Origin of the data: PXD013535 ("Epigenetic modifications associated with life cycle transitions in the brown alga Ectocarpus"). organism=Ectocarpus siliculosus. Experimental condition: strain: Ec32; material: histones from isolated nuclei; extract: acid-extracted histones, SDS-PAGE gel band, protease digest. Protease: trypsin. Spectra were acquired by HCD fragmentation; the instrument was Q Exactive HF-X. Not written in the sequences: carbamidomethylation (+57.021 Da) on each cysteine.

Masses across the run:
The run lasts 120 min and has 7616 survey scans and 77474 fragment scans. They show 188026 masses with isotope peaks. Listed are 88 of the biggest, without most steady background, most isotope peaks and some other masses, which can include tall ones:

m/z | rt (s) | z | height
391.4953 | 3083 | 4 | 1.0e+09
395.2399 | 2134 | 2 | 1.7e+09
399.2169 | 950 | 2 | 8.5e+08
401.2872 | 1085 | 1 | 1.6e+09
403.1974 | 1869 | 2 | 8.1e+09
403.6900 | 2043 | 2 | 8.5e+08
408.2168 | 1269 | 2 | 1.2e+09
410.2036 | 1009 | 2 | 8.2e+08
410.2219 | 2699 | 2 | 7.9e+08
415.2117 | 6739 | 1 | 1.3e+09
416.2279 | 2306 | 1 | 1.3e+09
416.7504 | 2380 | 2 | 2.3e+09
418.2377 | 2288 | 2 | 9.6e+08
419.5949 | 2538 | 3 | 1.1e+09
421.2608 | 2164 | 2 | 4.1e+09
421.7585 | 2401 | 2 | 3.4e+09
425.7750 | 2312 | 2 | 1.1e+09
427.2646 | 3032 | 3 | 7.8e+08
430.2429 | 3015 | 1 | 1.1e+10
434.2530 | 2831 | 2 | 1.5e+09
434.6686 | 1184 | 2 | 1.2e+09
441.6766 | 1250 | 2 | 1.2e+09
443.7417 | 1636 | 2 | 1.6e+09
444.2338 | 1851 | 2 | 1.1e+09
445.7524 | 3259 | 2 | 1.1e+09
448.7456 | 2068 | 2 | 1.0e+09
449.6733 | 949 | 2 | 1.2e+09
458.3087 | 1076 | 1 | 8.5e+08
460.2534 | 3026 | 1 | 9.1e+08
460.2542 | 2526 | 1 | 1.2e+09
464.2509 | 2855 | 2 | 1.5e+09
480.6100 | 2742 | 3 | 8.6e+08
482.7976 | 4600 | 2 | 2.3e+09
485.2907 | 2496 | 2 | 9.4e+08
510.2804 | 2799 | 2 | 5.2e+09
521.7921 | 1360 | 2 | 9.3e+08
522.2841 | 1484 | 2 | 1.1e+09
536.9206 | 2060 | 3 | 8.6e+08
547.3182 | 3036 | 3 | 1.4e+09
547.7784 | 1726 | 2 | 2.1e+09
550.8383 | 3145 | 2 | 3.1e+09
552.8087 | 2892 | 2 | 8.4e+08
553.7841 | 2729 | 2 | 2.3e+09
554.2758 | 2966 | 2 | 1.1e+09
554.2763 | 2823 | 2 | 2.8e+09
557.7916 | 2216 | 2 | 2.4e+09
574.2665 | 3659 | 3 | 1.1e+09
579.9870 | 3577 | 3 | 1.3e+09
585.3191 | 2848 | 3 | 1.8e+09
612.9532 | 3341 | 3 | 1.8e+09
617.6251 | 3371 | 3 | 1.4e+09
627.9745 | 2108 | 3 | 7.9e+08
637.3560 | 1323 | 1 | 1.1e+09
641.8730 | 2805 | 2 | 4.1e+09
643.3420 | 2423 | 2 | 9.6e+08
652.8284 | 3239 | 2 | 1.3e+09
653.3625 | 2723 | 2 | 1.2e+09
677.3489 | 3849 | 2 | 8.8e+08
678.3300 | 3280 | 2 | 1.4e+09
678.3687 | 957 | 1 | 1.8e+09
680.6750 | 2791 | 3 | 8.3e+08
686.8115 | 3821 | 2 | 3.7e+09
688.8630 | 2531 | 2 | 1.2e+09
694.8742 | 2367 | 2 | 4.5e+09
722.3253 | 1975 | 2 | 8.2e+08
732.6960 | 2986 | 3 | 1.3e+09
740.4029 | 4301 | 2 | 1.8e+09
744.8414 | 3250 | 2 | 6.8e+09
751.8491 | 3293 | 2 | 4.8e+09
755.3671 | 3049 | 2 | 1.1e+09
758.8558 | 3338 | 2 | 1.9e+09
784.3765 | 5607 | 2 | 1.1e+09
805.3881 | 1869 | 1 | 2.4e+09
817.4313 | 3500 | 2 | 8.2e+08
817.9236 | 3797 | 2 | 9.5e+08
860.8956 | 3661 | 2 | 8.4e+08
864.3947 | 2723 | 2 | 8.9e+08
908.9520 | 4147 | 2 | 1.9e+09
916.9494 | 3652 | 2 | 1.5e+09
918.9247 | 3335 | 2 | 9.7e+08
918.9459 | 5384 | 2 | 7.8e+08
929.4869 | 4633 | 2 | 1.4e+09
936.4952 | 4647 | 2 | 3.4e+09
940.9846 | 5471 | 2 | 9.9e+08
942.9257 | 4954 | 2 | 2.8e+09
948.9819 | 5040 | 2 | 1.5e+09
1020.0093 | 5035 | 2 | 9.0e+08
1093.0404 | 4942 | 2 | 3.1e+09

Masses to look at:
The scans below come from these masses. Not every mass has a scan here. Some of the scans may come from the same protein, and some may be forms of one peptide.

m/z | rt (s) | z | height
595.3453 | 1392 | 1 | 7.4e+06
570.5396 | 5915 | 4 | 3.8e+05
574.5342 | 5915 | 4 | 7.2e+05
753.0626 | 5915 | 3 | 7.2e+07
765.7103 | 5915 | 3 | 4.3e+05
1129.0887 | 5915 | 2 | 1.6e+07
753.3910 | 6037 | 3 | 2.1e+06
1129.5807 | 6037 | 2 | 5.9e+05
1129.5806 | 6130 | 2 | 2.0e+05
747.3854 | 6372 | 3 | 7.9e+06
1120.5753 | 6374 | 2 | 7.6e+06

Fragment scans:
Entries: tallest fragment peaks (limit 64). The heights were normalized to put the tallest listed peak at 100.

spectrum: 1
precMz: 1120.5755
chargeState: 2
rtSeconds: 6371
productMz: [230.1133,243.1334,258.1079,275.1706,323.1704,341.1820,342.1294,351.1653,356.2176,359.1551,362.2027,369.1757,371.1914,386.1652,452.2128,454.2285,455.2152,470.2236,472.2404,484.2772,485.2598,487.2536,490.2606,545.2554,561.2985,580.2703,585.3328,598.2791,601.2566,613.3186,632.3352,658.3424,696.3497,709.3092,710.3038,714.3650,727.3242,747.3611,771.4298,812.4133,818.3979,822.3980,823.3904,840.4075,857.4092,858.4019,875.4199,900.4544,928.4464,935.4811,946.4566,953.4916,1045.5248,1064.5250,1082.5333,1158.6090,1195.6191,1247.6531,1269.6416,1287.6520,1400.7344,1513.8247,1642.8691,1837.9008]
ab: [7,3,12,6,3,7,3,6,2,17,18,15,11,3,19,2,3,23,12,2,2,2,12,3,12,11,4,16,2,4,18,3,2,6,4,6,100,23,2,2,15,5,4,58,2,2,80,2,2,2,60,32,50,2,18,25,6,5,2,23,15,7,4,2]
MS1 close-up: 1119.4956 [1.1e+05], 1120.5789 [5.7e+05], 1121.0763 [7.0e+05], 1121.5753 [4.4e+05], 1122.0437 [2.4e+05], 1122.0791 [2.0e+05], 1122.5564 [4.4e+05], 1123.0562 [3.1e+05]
Peak identities:
  230.1133 internal TQ
  243.1334 internal EL
  258.1079 internal QE
  275.1706 y3
  341.1820 a4
  351.1653 b4-H2O
  356.2176 internal ELL
  359.1551 internal TQE
  362.2027 y4
  369.1757 b4
  371.1914 internal QEL
  386.1652 internal DAAQ
  452.2128 b5-H2O
  470.2236 b5
  472.2404 internal TQEL
  484.2772 internal QELL
  485.2598 internal ELLE
  490.2606 y5
  561.2985 y6
  580.2703 b6-H2O
  598.2791 b6
  632.3352 y7
  709.3092 b7-H2O
  710.3038 b7-NH3
  727.3242 b7
  747.3611 y8
  812.4133 a8
  818.3979 y9
  822.3980 b8-H2O
  840.4075 b8
  857.4092 y10-H2O
  875.4199 y10
  928.4464 y11-H2O
  935.4811 b9-H2O
  946.4566 y11
  953.4916 b9
  1045.5248 y12
  1064.5250 b10-H2O
  1082.5333 b10
  1158.6090 y13
  1195.6191 b11
  1269.6416 y14-H2O
  1287.6520 y14
  1400.7344 y15
  1513.8247 y16
  1642.8691 y17
Candidate: [Gln->pyro-Glu]-QASVTQELLEIVAGADAAQSGAK [99%]
Protein: ATP synthase gamma chain, chloroplastic (ATP, D8LBF0)

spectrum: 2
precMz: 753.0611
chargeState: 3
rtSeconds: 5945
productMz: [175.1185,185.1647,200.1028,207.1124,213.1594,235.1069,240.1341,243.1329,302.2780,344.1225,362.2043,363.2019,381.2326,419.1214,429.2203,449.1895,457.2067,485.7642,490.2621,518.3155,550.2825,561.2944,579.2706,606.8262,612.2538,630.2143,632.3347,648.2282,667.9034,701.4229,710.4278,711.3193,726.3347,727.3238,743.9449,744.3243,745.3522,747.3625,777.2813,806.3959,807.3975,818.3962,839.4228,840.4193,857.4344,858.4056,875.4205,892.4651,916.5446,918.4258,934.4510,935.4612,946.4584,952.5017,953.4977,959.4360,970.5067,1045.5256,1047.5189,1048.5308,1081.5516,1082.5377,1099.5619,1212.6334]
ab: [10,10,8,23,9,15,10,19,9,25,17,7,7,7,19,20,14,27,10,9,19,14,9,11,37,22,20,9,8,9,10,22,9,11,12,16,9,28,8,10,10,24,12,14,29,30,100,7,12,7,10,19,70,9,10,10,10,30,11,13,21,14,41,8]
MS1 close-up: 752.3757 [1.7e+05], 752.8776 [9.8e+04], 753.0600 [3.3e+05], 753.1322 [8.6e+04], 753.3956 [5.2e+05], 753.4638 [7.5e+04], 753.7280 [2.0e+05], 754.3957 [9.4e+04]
Relative to scan 1, the neutral mass is about 17.03 Da heavier. Recurring here: scan 1's y5, y6, y7, y8, y9, y10, y11 and y12. Shifted by that mass: that scan's b8 to 857.4344, b10 to 1099.5619.
Peak identities:
  185.1647 internal IV-CO
  200.1028 b2
  213.1594 internal IV
  243.1329 internal EL
  362.2043 y4
  490.2621 y5
  561.2944 y6
  632.3347 y7
  726.3347 b7-H2O
  727.3238 b7-NH3
  747.3625 y8
  818.3962 y9
  839.4228 b8-H2O
  857.4344 b8
  875.4205 y10
  946.4584 y11
  952.5017 b9-H2O
  953.4977 b9-NH3
  1045.5256 y12
  1081.5516 b10-H2O
  1082.5377 b10-NH3
  1099.5619 b10
Candidate: QASVTQELLEIVAGADAAQSGAK [99%]
Protein: ATP synthase gamma chain, chloroplastic (ATP, D8LBF0)

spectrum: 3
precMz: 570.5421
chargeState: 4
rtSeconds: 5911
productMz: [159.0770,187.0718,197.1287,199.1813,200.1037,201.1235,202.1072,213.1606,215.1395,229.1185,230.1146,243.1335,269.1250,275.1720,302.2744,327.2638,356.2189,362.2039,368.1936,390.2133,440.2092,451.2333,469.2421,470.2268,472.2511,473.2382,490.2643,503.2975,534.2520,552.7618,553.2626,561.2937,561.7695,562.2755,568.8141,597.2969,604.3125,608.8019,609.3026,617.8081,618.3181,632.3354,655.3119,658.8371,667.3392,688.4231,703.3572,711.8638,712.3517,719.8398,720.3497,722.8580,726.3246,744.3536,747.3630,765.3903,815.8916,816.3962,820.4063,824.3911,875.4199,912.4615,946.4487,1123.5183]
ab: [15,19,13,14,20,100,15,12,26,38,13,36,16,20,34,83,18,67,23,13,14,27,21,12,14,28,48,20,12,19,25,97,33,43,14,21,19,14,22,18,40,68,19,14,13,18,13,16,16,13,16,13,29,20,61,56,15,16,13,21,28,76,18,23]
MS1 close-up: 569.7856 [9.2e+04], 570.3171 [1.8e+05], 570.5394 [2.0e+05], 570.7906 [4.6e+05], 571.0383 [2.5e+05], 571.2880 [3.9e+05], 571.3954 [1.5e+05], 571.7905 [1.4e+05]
Against scan 2, this peptide measures about 21.98 Da heavier. The peaks in common include scan 2's b2, y4, y5, y6, y7, y8, y10 and y11.
Peak identities:
  159.0770 internal AS
  187.0718 internal AD
  200.1037 b2
  201.1235 y2-NH3
  213.1606 internal IV
  215.1395 internal EL-CO
  230.1146 internal TQ
  243.1335 internal EL
  269.1250 b3-H2O
  275.1720 y3
  356.2189 internal ELL
  362.2039 y4
  368.1936 b4-H2O
  469.2421 b5-H2O
  470.2268 b5-NH3
  472.2511 y5-H2O
  473.2382 y5-NH3
  490.2643 y5
  561.2937 y6
  597.2969 b6-H2O
  632.3354 y7
  655.3119 y14++
  703.3572 y15-NH3++
  711.8638 y15++
  744.3536 b7
  747.3630 y8
  875.4199 y10
  946.4487 y11
Candidate: QASVTQELLEIVAGADAAQSGAK with a sodium ion in place of a proton (+21.982 Da) (unlocalised) [90%]
Protein: ATP synthase gamma chain, chloroplastic (ATP, D8LBF0)

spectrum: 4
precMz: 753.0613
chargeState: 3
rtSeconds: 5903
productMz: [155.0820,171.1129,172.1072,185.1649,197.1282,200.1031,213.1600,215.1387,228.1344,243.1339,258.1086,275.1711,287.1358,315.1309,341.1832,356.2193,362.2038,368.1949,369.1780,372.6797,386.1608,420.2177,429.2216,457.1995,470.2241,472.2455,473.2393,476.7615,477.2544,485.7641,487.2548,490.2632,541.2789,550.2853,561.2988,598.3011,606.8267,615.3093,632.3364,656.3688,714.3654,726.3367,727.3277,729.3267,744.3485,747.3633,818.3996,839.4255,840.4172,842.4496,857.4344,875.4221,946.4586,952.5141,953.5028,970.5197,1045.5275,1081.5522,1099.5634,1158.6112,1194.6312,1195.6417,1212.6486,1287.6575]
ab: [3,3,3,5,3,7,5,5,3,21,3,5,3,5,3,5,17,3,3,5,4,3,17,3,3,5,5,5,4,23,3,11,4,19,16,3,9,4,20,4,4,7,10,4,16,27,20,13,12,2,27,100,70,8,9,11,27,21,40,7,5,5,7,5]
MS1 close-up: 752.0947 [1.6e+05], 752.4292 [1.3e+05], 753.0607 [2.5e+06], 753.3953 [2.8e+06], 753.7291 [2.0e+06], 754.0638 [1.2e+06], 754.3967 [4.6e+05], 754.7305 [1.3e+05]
Same precursor as scan 2. Recurring here: that scan's y5, y6, y7, y8, y9, y10, y11 and y12.
Peak identities:
  171.1129 internal VA
  172.1072 a2
  185.1649 internal IV-CO
  200.1031 b2
  213.1600 internal IV
  215.1387 internal EL-CO
  228.1344 internal VAG
  243.1339 internal EL
  258.1086 internal QE
  275.1711 y3
  287.1358 b3
  315.1309 internal AGAD
  356.2193 internal ELL
  362.2038 y4
  368.1949 b4-H2O
  369.1780 b4-NH3
  470.2241 b5-NH3
  473.2393 y5-NH3
  487.2548 b5
  490.2632 y5
  561.2988 y6
  615.3093 b6
  632.3364 y7
  726.3367 b7-H2O
  727.3277 b7-NH3
  744.3485 b7
  747.3633 y8
  818.3996 y9
  839.4255 b8-H2O
  840.4172 b8-NH3
  857.4344 b8
  875.4221 y10
  946.4586 y11
  952.5141 b9-H2O
  953.5028 b9-NH3
  970.5197 b9
  1045.5275 y12
  1081.5522 b10-H2O
  1099.5634 b10
  1158.6112 y13
  1194.6312 b11-H2O
  1195.6417 b11-H2O isotope
  1212.6486 b11
  1287.6575 y14
Candidate: QASVTQELLEIVAGADAAQSGAK [99%]
Protein: ATP synthase gamma chain, chloroplastic (ATP, D8LBF0)

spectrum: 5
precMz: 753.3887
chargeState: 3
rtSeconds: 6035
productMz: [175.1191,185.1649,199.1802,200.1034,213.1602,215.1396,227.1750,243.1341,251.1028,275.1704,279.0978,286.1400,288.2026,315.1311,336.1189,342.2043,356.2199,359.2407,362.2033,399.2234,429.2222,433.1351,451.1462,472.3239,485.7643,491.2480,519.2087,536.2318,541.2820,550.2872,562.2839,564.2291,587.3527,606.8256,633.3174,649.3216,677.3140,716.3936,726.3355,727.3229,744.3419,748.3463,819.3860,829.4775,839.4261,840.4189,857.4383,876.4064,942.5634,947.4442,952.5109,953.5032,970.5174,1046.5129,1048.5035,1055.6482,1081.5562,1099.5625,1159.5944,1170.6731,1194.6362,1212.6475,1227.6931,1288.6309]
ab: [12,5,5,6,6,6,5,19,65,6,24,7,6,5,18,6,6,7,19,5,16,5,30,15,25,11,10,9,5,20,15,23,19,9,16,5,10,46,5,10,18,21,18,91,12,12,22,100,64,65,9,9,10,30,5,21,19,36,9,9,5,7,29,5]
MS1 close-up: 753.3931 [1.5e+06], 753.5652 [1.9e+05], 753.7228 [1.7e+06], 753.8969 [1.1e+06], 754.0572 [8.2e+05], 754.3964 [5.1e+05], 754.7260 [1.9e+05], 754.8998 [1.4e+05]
Relative to scan 4, this peptide measures about 0.98 Da heavier. Shared peaks include scan 4's b2, b8, b9, b10, b11, y3 and y4. Moved by the same mass: scan 4's y5 to 491.2480, y6 to 562.2839, y7 to 633.3174, y8 to 748.3463, y9 to 819.3860.
Peak identities:
  185.1649 internal IV-CO
  199.1802 internal LL-CO
  200.1034 b2
  213.1602 internal IV
  215.1396 internal EL-CO
  227.1750 internal LL
  243.1341 internal EL
  275.1704 y3
  315.1311 internal AGAD
  342.2043 internal EIV
  356.2199 internal ELL
  362.2033 y4
  491.2480 y5
  562.2839 y6
  633.3174 y7
  726.3355 b7-H2O
  727.3229 b7-NH3
  748.3463 y8
  819.3860 y9
  839.4261 b8-H2O
  840.4189 b8-NH3
  857.4383 b8
  876.4064 y10
  947.4442 y11
  952.5109 b9-H2O
  953.5032 b9-NH3
  970.5174 b9
  1046.5129 y12
  1081.5562 b10-H2O
  1099.5625 b10
  1159.5944 y13
  1194.6362 b11-H2O
  1212.6475 b11
  1288.6309 y14
Candidate: QASVTQELLEIVAGADAAQ[Deamidated]SGAK [99%]
Protein: ATP synthase gamma chain, chloroplastic (ATP, D8LBF0)

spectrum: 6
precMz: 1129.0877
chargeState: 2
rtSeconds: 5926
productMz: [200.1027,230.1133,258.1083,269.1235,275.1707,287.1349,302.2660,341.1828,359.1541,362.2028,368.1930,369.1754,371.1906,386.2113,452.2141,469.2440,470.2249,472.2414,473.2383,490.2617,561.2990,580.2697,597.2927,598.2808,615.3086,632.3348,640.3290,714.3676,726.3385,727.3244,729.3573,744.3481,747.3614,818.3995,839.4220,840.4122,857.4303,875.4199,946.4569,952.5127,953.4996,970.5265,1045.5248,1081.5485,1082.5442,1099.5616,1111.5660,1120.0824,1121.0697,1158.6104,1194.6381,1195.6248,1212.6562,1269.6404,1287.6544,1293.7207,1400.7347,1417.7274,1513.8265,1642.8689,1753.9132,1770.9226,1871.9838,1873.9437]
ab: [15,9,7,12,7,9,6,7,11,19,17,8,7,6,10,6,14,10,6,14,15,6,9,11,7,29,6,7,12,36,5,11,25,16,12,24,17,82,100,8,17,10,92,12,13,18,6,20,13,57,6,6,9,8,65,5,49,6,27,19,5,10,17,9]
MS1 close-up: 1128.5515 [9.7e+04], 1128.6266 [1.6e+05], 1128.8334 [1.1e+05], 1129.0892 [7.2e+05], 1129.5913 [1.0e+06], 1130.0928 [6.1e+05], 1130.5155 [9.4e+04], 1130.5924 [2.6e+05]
Same neutral mass as scan 2, in a different charge state and at about the same time. Shared peaks include that scan's y5, y6, y7, y8, y9, y10, y11 and y12.
Peak identities:
  200.1027 b2
  230.1133 internal TQ
  258.1083 internal QE
  269.1235 b3-H2O
  275.1707 y3
  287.1349 b3
  359.1541 internal TQE
  362.2028 y4
  368.1930 b4-H2O
  369.1754 b4-NH3
  371.1906 internal QEL
  469.2440 b5-H2O
  470.2249 b5-NH3
  472.2414 internal TQEL
  473.2383 y5-NH3
  490.2617 y5
  561.2990 y6
  597.2927 b6-H2O
  598.2808 b6-NH3
  615.3086 b6
  632.3348 y7
  726.3385 b7-H2O
  727.3244 b7-NH3
  729.3573 y8-H2O
  744.3481 b7
  747.3614 y8
  818.3995 y9
  839.4220 b8-H2O
  840.4122 b8-NH3
  857.4303 b8
  875.4199 y10
  946.4569 y11
  952.5127 b9-H2O
  953.4996 b9-NH3
  970.5265 b9
  1045.5248 y12
  1081.5485 b10-H2O
  1082.5442 b10-NH3
  1099.5616 b10
  1120.0824 precursor-H2O++
  1158.6104 y13
  1194.6381 b11-H2O
  1195.6248 b11-NH3
  1212.6562 b11
  1269.6404 y14-H2O
  1287.6544 y14
  1400.7347 y15
  1513.8265 y16
  1642.8689 y17
  1770.9226 y18
  1871.9838 y19
Candidate: QASVTQELLEIVAGADAAQSGAK [99%]
Protein: ATP synthase gamma chain, chloroplastic (ATP, D8LBF0)

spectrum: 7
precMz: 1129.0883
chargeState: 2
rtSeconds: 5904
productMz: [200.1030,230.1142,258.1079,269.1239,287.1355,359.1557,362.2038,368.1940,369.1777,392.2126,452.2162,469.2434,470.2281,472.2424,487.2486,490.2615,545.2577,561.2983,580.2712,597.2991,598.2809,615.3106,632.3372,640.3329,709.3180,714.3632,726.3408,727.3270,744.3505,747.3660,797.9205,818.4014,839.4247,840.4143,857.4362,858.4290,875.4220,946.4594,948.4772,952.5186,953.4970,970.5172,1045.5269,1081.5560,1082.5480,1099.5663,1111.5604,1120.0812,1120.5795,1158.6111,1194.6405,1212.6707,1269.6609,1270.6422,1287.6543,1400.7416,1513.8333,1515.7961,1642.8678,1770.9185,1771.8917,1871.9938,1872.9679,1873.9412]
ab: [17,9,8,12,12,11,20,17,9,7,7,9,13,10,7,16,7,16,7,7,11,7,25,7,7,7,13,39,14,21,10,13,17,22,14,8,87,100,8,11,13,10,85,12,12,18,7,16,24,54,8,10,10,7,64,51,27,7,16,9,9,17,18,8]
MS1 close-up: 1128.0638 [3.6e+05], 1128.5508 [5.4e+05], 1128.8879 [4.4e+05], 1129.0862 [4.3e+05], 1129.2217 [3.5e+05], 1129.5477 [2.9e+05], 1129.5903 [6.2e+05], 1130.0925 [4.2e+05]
The same neutral mass as scan 4, at another charge and at about the same time. The peaks in common include scan 4's y7, y8, y9, y10, y11, y12, y13 and y14.
Peak identities:
  200.1030 b2
  230.1142 internal TQ
  258.1079 internal QE
  269.1239 b3-H2O
  287.1355 b3
  359.1557 internal TQE
  362.2038 y4
  368.1940 b4-H2O
  369.1777 b4-NH3
  469.2434 b5-H2O
  470.2281 b5-NH3
  472.2424 internal TQEL
  487.2486 b5
  490.2615 y5
  561.2983 y6
  597.2991 b6-H2O
  598.2809 b6-NH3
  615.3106 b6
  632.3372 y7
  726.3408 b7-H2O
  727.3270 b7-NH3
  744.3505 b7
  747.3660 y8
  818.4014 y9
  839.4247 b8-H2O
  840.4143 b8-NH3
  857.4362 b8
  875.4220 y10
  946.4594 y11
  952.5186 b9-H2O
  953.4970 b9-NH3
  970.5172 b9
  1045.5269 y12
  1081.5560 b10-H2O
  1099.5663 b10
  1120.0812 precursor-H2O++
  1120.5795 precursor-NH3++
  1158.6111 y13
  1194.6405 b11-H2O
  1287.6543 y14
  1400.7416 y15
  1513.8333 y16
  1642.8678 y17
  1770.9185 y18
Candidate: QASVTQELLEIVAGADAAQSGAK [99%]
Protein: ATP synthase gamma chain, chloroplastic (ATP, D8LBF0)

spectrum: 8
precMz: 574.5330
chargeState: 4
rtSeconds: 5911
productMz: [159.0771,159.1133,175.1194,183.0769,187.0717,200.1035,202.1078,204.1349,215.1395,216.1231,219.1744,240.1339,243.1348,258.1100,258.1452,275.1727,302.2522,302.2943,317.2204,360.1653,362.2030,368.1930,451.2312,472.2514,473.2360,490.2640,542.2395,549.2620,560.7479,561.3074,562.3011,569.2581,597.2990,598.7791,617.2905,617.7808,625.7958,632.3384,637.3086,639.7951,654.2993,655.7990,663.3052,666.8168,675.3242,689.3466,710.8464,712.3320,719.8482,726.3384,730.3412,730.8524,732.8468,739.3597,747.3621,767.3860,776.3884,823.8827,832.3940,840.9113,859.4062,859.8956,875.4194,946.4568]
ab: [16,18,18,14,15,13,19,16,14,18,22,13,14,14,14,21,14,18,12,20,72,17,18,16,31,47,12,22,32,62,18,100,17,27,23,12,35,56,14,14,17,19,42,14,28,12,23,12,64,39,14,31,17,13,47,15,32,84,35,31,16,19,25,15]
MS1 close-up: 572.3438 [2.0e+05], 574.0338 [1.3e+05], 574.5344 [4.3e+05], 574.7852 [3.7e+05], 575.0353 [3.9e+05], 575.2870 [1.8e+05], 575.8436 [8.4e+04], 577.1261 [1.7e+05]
Peak identities: none
Candidate: no peptide assigned

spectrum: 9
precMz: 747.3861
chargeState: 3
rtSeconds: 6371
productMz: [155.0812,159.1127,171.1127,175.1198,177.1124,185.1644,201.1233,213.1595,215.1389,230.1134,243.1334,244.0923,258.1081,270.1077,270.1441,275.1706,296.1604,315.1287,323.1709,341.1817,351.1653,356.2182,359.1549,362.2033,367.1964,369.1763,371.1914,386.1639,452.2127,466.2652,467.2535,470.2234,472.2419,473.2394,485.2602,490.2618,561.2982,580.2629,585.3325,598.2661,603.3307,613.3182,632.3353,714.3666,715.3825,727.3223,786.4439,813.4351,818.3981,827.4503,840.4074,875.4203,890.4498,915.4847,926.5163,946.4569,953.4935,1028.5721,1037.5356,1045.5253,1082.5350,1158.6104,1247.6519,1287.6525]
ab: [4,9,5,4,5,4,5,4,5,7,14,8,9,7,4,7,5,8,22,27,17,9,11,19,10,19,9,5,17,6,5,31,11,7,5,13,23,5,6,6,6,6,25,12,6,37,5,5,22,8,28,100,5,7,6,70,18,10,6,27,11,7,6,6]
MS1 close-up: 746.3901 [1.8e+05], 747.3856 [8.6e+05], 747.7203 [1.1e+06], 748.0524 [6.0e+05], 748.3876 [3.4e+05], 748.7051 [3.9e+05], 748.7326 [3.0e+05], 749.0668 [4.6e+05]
Same neutral mass as scan 1, in a different charge state and at about the same time. Shared peaks include scan 1's y6, y7, y9, y10, y11, y12, y13 and y14.
Peak identities:
  155.0812 a2
  171.1127 internal VA
  185.1644 internal IV-CO
  201.1233 y2-NH3
  213.1595 internal IV
  215.1389 internal EL-CO
  230.1134 internal TQ
  243.1334 internal EL
  244.0923 internal GAD
  258.1081 internal QE
  270.1077 b3
  275.1706 y3
  315.1287 internal AGAD
  341.1817 a4
  351.1653 b4-H2O
  356.2182 internal ELL
  359.1549 internal TQE
  362.2033 y4
  369.1763 b4
  371.1914 internal QEL
  386.1639 internal DAAQ
  452.2127 b5-H2O
  470.2234 b5
  472.2419 internal TQEL
  473.2394 y5-NH3
  485.2602 internal ELLE
  490.2618 y5
  561.2982 y6
  632.3353 y7
  727.3223 b7
  818.3981 y9
  840.4074 b8
  875.4203 y10
  946.4569 y11
  953.4935 b9
  1045.5253 y12
  1082.5350 b10
  1158.6104 y13
  1287.6525 y14
Candidate: [Gln->pyro-Glu]-QASVTQELLEIVAGADAAQSGAK [99%]
Protein: ATP synthase gamma chain, chloroplastic (ATP, D8LBF0)

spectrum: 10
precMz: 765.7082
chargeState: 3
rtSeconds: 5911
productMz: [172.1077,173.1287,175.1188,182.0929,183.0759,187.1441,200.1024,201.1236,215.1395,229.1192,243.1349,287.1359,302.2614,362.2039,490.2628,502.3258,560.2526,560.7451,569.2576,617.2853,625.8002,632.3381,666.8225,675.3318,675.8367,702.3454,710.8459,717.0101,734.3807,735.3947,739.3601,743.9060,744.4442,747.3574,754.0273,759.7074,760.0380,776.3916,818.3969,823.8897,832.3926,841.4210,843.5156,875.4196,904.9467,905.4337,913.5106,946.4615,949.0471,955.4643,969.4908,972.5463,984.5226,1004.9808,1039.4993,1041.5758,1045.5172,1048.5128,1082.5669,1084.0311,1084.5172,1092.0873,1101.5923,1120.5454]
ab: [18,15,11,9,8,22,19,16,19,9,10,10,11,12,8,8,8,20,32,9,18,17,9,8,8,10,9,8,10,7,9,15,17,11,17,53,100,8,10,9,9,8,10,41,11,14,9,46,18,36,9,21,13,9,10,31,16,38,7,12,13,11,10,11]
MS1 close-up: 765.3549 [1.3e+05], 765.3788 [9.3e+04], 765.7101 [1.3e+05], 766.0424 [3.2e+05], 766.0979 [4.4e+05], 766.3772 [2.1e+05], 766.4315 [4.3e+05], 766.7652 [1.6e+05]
Compared with scan 4, the neutral mass is about 37.94 Da heavier. The peaks in common include scan 4's y4, y5, y7, y8, y9, y10, y11 and y12.
Peak identities:
  172.1077 a2
  182.0929 b2-H2O
  183.0759 b2-NH3
  200.1024 b2
  201.1236 y2-NH3
  215.1395 internal EL-CO
  243.1349 internal EL
  287.1359 b3
  362.2039 y4
  490.2628 y5
  632.3381 y7
  710.8459 y15-H2O++
  747.3574 y8
  759.7074 precursor-H2O+++
  760.0380 precursor-NH3+++
  776.3916 y16++
  818.3969 y9
  832.3926 y17-NH3++
  875.4196 y10
  904.9467 y18++
  946.4615 y11
  955.4643 y19++
  1004.9808 y20++
  1039.4993 y21-H2O++
  1045.5172 y12
  1048.5128 y21++
  1084.0311 y22++
Candidate: QASVTQELLEIVAGADAAQSGAK, carrying a calcium ion in place of two protons (+37.947 Da) at an undetermined site [90%]
Protein: ATP synthase gamma chain, chloroplastic (ATP, D8LBF0)

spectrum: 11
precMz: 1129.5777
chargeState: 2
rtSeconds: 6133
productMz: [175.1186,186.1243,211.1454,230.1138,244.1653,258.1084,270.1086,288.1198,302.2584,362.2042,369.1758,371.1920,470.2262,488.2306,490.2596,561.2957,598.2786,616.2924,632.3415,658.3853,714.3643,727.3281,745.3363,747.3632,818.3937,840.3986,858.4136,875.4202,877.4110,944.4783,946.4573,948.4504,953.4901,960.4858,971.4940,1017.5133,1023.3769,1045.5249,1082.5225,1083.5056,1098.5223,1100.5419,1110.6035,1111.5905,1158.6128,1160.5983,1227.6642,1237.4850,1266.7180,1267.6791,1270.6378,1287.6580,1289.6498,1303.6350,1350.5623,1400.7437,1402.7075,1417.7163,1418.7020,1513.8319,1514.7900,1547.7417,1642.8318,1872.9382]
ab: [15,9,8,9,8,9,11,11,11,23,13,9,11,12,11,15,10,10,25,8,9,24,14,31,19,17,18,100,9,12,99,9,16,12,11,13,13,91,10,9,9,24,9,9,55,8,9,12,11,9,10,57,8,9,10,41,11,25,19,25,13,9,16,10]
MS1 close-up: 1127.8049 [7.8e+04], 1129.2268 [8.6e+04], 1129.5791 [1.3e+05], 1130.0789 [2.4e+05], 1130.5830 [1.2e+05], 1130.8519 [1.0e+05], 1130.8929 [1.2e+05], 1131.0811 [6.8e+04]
Compared with scan 4, this peptide measures about 0.98 Da heavier. Recurring here: scan 4's y7, y8, y9, y10, y11, y12, y13 and y14. Moved by the same mass: that scan's b3 to 288.1198, b5 to 488.2306, b6 to 616.2924, b7 to 745.3363, b8 to 858.4136.
Peak identities:
  230.1138 internal TQ
  258.1084 internal QE
  270.1086 b3-H2O
  288.1198 b3
  362.2042 y4
  369.1758 b4-H2O
  371.1920 internal QEL
  470.2262 b5-H2O
  488.2306 b5
  490.2596 y5
  561.2957 y6
  598.2786 b6-H2O
  616.2924 b6
  632.3415 y7
  727.3281 b7-H2O
  745.3363 b7
  747.3632 y8
  818.3937 y9
  840.3986 b8-H2O
  858.4136 b8
  875.4202 y10
  946.4573 y11
  953.4901 b9-H2O
  971.4940 b9
  1045.5249 y12
  1082.5225 b10-H2O
  1083.5056 b10-NH3
  1100.5419 b10
  1158.6128 y13
  1270.6378 y14-NH3
  1287.6580 y14
  1400.7437 y15
  1513.8319 y16
  1642.8318 y17
Candidate: Q[Deamidated]ASVTQELLEIVAGADAAQSGAK [99%]
Protein: ATP synthase gamma chain, chloroplastic (ATP, D8LBF0)

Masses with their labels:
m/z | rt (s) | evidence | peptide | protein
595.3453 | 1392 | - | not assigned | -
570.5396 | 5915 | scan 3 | QASVTQELLEIVAGADAAQSGAK and a sodium ion in place of a proton (+21.982 Da), position not fixed by the fragments | ATP
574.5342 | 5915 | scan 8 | not assigned | -
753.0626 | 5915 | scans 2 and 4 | QASVTQELLEIVAGADAAQSGAK | ATP
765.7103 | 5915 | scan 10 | QASVTQELLEIVAGADAAQSGAK, carrying a calcium ion in place of two protons (+37.947 Da) at an undetermined site | ATP
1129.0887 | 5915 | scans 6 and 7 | QASVTQELLEIVAGADAAQSGAK | ATP
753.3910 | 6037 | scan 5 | QASVTQELLEIVAGADAAQ[Deamidated]SGAK | ATP
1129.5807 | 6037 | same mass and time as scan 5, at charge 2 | QASVTQELLEIVAGADAAQ[Deamidated]SGAK | ATP
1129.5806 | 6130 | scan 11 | Q[Deamidated]ASVTQELLEIVAGADAAQSGAK | ATP
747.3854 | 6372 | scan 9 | [Gln->pyro-Glu]-QASVTQELLEIVAGADAAQSGAK | ATP
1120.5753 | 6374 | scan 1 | [Gln->pyro-Glu]-QASVTQELLEIVAGADAAQSGAK | ATP